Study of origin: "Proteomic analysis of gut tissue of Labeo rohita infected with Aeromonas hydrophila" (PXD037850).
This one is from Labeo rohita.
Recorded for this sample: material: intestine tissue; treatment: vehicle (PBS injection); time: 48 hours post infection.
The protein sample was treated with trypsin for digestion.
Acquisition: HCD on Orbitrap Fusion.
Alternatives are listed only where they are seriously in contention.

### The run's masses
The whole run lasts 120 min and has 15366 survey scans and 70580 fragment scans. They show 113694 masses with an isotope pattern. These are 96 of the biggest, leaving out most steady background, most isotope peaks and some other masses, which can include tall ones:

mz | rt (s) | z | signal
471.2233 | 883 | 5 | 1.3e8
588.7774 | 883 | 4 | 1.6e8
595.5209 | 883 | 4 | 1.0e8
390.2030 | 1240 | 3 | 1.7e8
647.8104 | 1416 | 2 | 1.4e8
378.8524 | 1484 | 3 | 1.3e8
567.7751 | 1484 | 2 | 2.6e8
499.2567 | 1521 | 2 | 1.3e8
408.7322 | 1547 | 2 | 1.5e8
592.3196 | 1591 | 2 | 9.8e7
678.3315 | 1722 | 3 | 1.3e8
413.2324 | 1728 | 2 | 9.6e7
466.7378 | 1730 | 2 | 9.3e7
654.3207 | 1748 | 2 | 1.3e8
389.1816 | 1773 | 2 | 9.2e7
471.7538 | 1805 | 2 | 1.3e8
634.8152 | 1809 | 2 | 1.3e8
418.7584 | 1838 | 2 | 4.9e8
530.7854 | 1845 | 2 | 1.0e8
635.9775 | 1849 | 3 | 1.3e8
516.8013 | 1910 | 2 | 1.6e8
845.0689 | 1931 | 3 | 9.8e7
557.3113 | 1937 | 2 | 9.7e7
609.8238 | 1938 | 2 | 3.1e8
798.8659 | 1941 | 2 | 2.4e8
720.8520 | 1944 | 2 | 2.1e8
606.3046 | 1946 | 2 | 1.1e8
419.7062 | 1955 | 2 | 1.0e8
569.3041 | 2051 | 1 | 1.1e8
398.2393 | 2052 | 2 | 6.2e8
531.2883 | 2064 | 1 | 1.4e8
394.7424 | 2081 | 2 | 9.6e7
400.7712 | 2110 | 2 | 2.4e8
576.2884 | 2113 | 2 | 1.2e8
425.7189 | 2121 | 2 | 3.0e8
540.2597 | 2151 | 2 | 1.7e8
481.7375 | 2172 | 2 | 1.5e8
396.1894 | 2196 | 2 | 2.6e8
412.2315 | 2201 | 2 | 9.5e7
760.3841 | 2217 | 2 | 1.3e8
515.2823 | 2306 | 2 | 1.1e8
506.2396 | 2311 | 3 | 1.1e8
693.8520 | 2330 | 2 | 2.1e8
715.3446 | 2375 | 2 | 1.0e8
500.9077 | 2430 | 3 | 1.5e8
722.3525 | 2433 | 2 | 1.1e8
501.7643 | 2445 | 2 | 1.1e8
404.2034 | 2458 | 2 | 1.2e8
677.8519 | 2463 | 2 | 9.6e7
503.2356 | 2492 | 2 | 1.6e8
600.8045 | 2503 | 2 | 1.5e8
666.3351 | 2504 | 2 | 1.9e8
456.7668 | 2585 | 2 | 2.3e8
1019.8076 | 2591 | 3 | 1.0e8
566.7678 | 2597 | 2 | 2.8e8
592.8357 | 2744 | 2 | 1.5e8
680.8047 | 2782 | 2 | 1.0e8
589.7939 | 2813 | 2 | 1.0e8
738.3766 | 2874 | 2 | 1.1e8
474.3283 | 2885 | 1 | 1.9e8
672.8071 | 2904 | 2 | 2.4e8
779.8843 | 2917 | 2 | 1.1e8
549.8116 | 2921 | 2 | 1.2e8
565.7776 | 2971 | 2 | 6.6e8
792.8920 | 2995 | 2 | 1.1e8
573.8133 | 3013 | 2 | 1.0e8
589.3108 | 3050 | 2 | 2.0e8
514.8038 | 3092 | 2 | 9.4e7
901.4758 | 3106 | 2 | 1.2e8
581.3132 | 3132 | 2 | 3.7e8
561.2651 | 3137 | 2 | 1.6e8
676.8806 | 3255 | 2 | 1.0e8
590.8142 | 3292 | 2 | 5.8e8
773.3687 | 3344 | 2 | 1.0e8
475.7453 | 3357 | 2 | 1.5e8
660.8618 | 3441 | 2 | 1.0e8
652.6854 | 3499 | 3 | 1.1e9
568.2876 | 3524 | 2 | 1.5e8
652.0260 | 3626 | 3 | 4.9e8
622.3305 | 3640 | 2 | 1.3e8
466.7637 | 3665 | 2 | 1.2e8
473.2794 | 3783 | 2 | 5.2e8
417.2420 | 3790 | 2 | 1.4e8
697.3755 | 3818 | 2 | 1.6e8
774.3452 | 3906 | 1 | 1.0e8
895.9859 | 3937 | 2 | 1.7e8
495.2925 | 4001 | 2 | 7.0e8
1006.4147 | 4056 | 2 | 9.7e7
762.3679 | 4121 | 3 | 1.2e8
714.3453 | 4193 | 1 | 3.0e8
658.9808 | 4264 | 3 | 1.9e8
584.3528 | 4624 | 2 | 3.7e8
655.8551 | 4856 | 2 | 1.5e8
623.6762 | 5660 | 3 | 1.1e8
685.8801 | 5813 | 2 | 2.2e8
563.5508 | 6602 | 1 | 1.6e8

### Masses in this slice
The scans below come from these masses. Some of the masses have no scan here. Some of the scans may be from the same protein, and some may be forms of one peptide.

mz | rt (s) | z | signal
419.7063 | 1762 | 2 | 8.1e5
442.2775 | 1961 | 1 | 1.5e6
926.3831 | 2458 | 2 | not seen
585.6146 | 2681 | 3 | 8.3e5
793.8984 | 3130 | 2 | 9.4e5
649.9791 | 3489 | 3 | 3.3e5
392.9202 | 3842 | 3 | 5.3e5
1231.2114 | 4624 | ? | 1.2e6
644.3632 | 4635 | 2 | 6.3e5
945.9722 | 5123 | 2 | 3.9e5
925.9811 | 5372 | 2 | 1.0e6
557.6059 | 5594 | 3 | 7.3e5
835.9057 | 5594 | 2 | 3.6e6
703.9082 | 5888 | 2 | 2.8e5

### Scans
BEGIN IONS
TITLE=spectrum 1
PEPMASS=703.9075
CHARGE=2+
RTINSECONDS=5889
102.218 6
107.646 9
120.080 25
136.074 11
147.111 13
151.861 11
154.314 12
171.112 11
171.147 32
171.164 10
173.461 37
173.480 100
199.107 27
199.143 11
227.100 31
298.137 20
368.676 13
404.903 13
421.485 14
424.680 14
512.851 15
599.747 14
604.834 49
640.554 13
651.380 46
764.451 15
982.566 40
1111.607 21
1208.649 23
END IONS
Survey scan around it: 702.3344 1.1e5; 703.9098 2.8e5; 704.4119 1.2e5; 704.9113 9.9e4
Assignments: 147.111 y1 +K; 651.380 y5; 982.566 y8 +AFL; 1111.607 y9 +E; 1208.649 y10 +P; 604.834 y10(2+); 199.143 b2 +VV; 171.147 a2; 298.137 internal-PEA; 120.080 immonium F
Plausible peptides:
#1 VVPEAFLPFFIK | 0.90
Source protein: DENN domain-containing 2D-like isoform X1 (ROHU_022451, A0A498N0G8)

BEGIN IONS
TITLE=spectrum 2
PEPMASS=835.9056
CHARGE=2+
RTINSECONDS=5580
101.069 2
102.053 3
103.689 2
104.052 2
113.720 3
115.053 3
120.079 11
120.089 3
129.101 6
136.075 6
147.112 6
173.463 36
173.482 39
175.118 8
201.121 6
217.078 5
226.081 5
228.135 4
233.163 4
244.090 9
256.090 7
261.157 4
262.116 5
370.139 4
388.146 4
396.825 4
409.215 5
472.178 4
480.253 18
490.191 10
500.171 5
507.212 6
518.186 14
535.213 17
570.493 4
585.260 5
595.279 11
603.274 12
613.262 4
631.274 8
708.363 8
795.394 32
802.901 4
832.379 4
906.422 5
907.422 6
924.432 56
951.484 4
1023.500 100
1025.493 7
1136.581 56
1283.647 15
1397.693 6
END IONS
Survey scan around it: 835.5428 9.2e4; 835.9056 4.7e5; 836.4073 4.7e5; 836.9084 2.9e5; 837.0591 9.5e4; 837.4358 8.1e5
Assignments: 175.118 y1 +R; 409.215 y3 +SF; 480.253 y4 +A; 595.279 y5 +D; 708.363 y6 +L; 795.394 y7 +S; 924.432 y8 +E; 1023.500 y9 +V; 1136.581 y10 +I; 1283.647 y11 +F; 1397.693 y12 +N; 388.146 b4; 535.213 b5 +F; 906.422 y8-18; 907.422 y8-17; 256.090 b3-18; 370.139 b4-18; 518.186 b5-17; 631.274 b6-17; 507.212 a5; 201.121 internal-SL; 217.078 internal-SE; 226.081 internal-EN-18; 233.163 internal-FI-28; 244.090 internal-EN; 261.157 internal-FI; 262.116 internal-NF; 102.053 immonium E; 120.079 immonium F
Plausible peptides:
#1 GSENFIVESLDASFR | 0.99
Source protein: Translocon-associated protein subunit alpha (H4Q32_019833, A0ABQ8LDD3)

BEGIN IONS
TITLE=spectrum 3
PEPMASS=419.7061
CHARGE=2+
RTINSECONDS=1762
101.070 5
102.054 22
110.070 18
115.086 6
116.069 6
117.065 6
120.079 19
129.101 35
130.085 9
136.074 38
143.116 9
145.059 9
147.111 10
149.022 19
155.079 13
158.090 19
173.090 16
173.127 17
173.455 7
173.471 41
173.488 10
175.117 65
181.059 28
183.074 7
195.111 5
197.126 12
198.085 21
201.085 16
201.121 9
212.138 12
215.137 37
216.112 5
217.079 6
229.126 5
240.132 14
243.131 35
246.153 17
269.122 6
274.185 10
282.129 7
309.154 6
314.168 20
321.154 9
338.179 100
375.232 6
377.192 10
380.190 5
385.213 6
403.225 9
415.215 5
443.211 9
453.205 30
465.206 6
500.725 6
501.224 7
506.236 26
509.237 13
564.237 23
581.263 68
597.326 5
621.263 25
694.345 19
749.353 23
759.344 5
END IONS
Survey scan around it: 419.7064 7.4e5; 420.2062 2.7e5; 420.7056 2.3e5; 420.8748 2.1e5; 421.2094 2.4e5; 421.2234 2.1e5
Assignments: 175.117 y1 +R; 338.179 y2 +Y; 453.205 y3 +D; 581.263 y4 +Q; 694.345 y5 +I; 145.059 b2 +GS; 501.224 b5 +IQD; 158.090 y1-17; 321.154 y2-17; 564.237 y4-17; 282.129 y4-18(2+); 240.132 b3-18; 117.065 a2; 101.070 immonium Q; 136.074 immonium Y
Plausible peptides:
#1 GSIQDYR | 0.99
Source protein: trypsin (H4Q32_009132, A0ABQ8M4C8)

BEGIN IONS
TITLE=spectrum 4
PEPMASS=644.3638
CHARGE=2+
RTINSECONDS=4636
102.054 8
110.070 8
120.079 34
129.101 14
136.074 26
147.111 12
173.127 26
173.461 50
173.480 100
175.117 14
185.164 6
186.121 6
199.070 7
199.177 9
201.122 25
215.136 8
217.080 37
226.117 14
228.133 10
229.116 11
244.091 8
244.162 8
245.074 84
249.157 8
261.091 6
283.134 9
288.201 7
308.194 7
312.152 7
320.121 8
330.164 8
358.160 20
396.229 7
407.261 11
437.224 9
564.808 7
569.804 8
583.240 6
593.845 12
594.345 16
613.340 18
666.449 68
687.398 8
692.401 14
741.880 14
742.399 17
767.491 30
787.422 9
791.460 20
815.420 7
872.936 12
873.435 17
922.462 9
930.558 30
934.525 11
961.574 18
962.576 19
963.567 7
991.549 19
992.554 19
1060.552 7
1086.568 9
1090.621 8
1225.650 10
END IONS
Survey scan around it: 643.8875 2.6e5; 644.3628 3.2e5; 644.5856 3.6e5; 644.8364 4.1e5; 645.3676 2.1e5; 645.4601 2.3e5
Assignments: 147.111 y1 +K; 666.449 y6; 767.491 y7 +T; 930.558 y8 +Y; 245.074 b2 +DE; 358.160 b3 +I; 129.101 y1-18; 217.080 a2; 330.164 a3; 308.194 internal-PPI; 407.261 internal-PPIV; 102.054 immonium E; 136.074 immonium Y
Plausible peptides:
#1 DEIYTPPIVLK | 0.85
Source protein: Myoferlin isoform X2 (ROHU_023931, A0A498MQ20)

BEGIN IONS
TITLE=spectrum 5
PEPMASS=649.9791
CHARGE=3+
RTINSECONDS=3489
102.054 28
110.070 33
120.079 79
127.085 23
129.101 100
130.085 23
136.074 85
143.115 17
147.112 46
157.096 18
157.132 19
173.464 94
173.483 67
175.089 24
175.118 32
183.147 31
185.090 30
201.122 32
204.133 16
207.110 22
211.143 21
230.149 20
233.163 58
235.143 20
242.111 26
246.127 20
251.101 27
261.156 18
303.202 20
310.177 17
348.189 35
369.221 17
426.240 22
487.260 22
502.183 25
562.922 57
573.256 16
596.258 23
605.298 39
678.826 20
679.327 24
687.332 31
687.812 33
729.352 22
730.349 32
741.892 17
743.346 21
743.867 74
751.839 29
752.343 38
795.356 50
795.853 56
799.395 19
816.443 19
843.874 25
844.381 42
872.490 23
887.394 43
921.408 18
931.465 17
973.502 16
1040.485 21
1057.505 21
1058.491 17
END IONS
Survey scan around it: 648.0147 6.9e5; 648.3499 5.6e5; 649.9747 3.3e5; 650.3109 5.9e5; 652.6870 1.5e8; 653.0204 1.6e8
Assignments: 175.118 y1 +R; 596.258 y4 +NFC[Carbamidomethyl]; 887.394 y7 +GPH; 1057.505 y9 +GL; 687.812 y12(2+) +STE; 751.839 y14(2+) +GA; 795.356 y15(2+) +S; 843.874 y16(2+) +P; 562.922 y16(3+); 261.156 b2 +IF; 1040.485 y9-17; 233.163 a2; 242.111 internal-PSG; 102.054 immonium E; 110.070 immonium H; 120.079 immonium F; 752.343 y14(2+) M+1; 795.853 y15(2+) M+1; 844.381 y16(2+) M+1
Plausible peptides:
#1 IFPSGASTEGLGPHNFC[Carbamidomethyl]R at M+1 | 0.90
Source protein: trypsin (H4Q32_009132, A0ABQ8M4C8)

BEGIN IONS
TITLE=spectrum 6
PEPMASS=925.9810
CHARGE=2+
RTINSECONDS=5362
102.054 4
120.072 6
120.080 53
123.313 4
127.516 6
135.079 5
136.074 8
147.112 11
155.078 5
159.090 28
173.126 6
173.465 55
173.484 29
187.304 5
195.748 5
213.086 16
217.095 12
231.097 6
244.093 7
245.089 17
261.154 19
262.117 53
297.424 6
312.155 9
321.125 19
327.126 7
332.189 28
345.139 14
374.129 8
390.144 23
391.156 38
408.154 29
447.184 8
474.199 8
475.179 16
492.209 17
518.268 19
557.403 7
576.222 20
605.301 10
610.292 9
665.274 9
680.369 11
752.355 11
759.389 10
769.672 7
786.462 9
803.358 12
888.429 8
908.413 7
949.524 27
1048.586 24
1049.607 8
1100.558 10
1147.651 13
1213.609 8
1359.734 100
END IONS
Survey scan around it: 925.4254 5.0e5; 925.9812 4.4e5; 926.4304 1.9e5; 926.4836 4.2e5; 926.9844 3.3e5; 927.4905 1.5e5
Assignments: 147.112 y1 +K; 557.403 y5; 786.462 y7 +ND; 949.524 y8 +Y; 1048.586 y9 +V; 1147.651 y10 +V; 1359.734 y12 +PD; 680.369 y12(2+); 262.117 b2 +FN; 391.156 b3 +E; 492.209 b4 +T; 803.358 b7 +PDV; 245.089 b2-17; 374.129 b3-17; 474.199 b4-18; 475.179 b4-17; 213.086 internal-PD; 327.126 internal-NET-18; 345.139 internal-NET; 102.054 immonium E; 120.080 immonium F; 136.074 immonium Y
Plausible peptides:
#1 FNETPDVVYNDIALLK | 0.99
Source protein: trypsin (H4Q32_009132, A0ABQ8M4C8)

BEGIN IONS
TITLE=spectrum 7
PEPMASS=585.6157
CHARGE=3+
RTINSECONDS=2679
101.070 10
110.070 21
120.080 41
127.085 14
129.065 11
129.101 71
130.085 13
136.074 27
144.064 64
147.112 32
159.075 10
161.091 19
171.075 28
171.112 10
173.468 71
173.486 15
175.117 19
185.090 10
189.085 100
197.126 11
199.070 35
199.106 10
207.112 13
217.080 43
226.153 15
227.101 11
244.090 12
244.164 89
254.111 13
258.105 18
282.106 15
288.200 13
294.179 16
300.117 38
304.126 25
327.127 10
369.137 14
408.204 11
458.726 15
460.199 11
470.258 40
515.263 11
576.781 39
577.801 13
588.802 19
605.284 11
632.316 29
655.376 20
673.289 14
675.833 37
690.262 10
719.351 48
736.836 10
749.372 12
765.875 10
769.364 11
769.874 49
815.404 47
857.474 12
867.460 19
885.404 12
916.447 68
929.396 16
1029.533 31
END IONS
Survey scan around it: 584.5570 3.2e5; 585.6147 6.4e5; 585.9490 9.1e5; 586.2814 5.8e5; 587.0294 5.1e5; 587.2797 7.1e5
Assignments: 147.112 y1 +K; 244.164 y2 +P; 470.258 y4 +PE; 655.376 y6 +GK; 815.404 y7 +C[Carbamidomethyl]; 408.204 y7(2+); 916.447 y8 +T; 458.726 y8(2+); 1029.533 y9 +L; 515.263 y9(2+); 588.802 y10(2+) +F; 632.316 y11(2+) +S; 675.833 y12(2+) +S; 719.351 y13(2+) +S; 769.874 y14(2+) +T; 217.080 b2 +DT; 129.101 y1-18; 130.085 y1-17; 226.153 y2-18; 199.070 b2-18; 300.117 b3-18; 189.085 a2; 199.106 internal-PE-28; 227.101 internal-PE; 120.080 immonium F
Plausible peptides:
#1 DTTSSSFLTC[Carbamidomethyl]GKPEPK | 0.99
Source protein: trypsin (H4Q32_009132, A0ABQ8M4C8)

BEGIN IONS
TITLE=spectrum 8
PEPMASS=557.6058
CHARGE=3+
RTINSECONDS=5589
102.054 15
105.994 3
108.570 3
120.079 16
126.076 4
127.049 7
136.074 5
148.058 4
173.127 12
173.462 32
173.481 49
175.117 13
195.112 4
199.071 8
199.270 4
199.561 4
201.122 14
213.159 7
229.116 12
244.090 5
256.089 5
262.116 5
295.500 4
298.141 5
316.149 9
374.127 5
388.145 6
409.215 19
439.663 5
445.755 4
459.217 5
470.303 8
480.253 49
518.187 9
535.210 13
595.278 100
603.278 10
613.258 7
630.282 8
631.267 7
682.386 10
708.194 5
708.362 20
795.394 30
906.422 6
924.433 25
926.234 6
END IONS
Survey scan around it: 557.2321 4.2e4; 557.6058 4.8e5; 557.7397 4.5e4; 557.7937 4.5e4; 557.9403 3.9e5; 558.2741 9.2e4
The same neutral mass as scan 2, in a different charge state and at about the same time. Recurring here: that scan's b5, y1, y3, y4, y5, y6, y7 and y8.
Assignments: 175.117 y1 +R; 409.215 y3 +SF; 480.253 y4 +A; 595.278 y5 +D; 298.141 y5(2+); 708.362 y6 +L; 795.394 y7 +S; 924.433 y8 +E; 388.145 b4; 535.210 b5 +F; 906.422 y8-18; 127.049 b2-18; 256.089 b3-18; 518.187 b5-17; 630.282 b6-18; 631.267 b6-17; 173.127 internal-SL-28; 201.122 internal-SL; 213.159 internal-IV; 229.116 internal-VE; 244.090 internal-EN; 262.116 internal-NF; 316.149 internal-VES; 102.054 immonium E; 120.079 immonium F
Plausible peptides:
#1 GSENFIVESLDASFR | 0.99
Source protein: Translocon-associated protein subunit alpha (H4Q32_019833, A0ABQ8LDD3)

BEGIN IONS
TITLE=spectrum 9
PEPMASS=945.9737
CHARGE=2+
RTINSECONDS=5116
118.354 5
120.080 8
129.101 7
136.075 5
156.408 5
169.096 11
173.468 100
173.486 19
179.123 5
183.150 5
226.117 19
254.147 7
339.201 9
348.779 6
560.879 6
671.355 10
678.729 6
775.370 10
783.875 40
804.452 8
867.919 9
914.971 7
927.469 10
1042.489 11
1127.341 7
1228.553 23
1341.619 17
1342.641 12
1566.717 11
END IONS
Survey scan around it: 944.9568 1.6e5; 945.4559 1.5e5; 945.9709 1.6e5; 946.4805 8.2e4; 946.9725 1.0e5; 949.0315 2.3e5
Assignments: 927.469 y9; 1042.489 y10 +D; 1228.553 y12 +AD; 1341.619 y13 +I; 1566.717 y15 +PQ; 783.875 y15(2+); 867.919 y17(2+) +PA; 254.147 b3 +GVP; 775.370 y15-17(2+); 129.101 a2; 339.201 internal-PQI; 120.080 immonium F
Plausible peptides:
#1 GVPAPQIADDGSFLSFGGR | 0.90
Source protein: Myoferlin isoform X2 (ROHU_023931, A0A498MQ20)

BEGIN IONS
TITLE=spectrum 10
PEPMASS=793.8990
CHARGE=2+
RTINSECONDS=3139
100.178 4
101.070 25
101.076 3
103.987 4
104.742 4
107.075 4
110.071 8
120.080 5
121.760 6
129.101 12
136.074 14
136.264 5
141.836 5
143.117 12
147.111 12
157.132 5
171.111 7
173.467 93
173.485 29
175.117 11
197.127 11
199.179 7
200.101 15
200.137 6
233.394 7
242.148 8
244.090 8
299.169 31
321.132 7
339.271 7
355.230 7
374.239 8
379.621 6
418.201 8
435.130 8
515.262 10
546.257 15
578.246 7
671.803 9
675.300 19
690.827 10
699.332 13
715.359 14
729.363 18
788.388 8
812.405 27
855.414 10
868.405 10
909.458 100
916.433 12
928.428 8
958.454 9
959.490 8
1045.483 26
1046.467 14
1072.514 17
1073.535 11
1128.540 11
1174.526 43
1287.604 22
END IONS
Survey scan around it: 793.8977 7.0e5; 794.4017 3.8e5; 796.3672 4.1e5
Assignments: 147.111 y1 +K; 374.239 y4 +GAV; 715.359 y7 +PED; 812.405 y8 +P; 909.458 y9 +P; 1072.514 y10 +Y; 355.230 b3 +LLQ; 515.262 b4 +C[Carbamidomethyl]; 129.101 y1-18; 671.803 y12-18(2+); 855.414 b7-17; 199.179 a2; 244.090 internal-DGA; 101.070 immonium Q; 136.074 immonium Y
Plausible peptides:
#1 LLQC[Carbamidomethyl]YPPPEDGAVK | 0.98
Source protein: AP-2 complex subunit alpha-2-like isoform X5 (ROHU_015430, A0A498NQ62)
Probable co-eluting peptide: VAQLEEQLEQENR, charge 2, m/z 793.40; its peaks: 171.111 b2; 175.117 y1; 299.169 b3; 418.201 y3; 546.257 y4; 675.300 y5; 916.433 y7; 1045.483 y8; 1174.526 y9; 1287.604 y10

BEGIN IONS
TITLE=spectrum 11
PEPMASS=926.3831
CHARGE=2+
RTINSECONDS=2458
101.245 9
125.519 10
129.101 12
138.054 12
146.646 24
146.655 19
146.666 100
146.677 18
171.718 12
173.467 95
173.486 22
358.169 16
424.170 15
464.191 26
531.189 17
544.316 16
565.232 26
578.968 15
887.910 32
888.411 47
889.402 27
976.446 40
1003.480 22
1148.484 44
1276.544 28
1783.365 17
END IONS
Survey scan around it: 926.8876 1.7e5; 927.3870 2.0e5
Assignments: 464.191 y3 +C[Carbamidomethyl]ER; 565.232 y4 +T; 889.402 y8; 976.446 y9 +S; 1148.484 y11 +GD; 1276.544 y12 +Q
Plausible peptides:
#1 GGVDSC[Carbamidomethyl]QGDSGGPLTC[Carbamidomethyl]ER | 0.90
Source protein: trypsin (H4Q32_009132, A0ABQ8M4C8)

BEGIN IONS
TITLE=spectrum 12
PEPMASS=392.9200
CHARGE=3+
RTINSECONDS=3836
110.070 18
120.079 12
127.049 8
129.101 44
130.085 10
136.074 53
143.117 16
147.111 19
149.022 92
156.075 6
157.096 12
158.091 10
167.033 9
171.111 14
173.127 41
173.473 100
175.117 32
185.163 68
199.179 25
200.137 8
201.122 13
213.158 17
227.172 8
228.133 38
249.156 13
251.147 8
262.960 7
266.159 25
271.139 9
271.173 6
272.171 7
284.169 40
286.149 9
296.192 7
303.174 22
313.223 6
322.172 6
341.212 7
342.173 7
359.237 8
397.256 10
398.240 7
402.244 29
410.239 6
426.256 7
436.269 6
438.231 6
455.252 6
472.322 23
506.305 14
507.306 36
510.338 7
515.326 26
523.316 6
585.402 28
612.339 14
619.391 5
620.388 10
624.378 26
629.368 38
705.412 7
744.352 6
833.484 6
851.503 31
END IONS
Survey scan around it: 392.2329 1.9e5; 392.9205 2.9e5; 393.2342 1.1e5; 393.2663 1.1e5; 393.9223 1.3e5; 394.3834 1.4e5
Assignments: 147.111 y1 +K; 284.169 y2 +H; 397.256 y3 +I; 510.338 y4 +L; 624.378 y5 +N; 851.503 y8 +GGL; 426.256 y8(2+); 213.158 b2 +VI; 129.101 y1-18; 130.085 y1-17; 266.159 y2-18; 507.306 b10-17(2+); 185.163 a2; 228.133 internal-LGG; 342.173 internal-GGLN; 398.240 internal-GLNL; 110.070 immonium H
Plausible peptides:
#1 VILGGLNLIHK | 0.99
Source protein: trypsin (H4Q32_009132, A0ABQ8M4C8)

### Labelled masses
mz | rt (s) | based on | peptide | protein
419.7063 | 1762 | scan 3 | GSIQDYR | trypsin (A0ABQ8M4C8)
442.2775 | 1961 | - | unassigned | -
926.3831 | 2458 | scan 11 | GGVDSC[Carbamidomethyl]QGDSGGPLTC[Carbamidomethyl]ER | trypsin (A0ABQ8M4C8)
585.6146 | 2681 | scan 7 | DTTSSSFLTC[Carbamidomethyl]GKPEPK | trypsin (A0ABQ8M4C8)
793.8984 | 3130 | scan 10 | LLQC[Carbamidomethyl]YPPPEDGAVK | AP-2 complex subunit alpha-2-like isoform X5 (A0A498NQ62)
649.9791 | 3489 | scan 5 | IFPSGASTEGLGPHNFC[Carbamidomethyl]R at M+1 | trypsin (A0ABQ8M4C8)
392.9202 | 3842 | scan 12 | VILGGLNLIHK | trypsin (A0ABQ8M4C8)
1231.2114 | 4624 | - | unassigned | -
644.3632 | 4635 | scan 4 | DEIYTPPIVLK | Myoferlin isoform X2 (A0A498MQ20)
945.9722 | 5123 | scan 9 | GVPAPQIADDGSFLSFGGR | Myoferlin isoform X2 (A0A498MQ20)
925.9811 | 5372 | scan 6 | FNETPDVVYNDIALLK | trypsin (A0ABQ8M4C8)
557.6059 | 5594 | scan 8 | GSENFIVESLDASFR | Translocon-associated protein subunit alpha (A0ABQ8LDD3)
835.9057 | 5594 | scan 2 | GSENFIVESLDASFR | Translocon-associated protein subunit alpha (A0ABQ8LDD3)
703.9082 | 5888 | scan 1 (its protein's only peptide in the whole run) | VVPEAFLPFFIK | DENN domain-containing 2D-like isoform X1 (A0A498N0G8) (rests on one peptide)

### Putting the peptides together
- Scans 3, 5, 6, 7, 11 and 12: 6 peptides of trypsin (H4Q32_009132, A0ABQ8M4C8). These scans cover residues 292-309, 418-433, 462-468, 496-506, 524-539 and 623-640 of its 683 residues.
- Scans 4 and 9: 2 peptides of Myoferlin isoform X2 (ROHU_023931, A0A498MQ20). These scans cover residues 2169-2179 and 2441-2459 of its 2575 residues.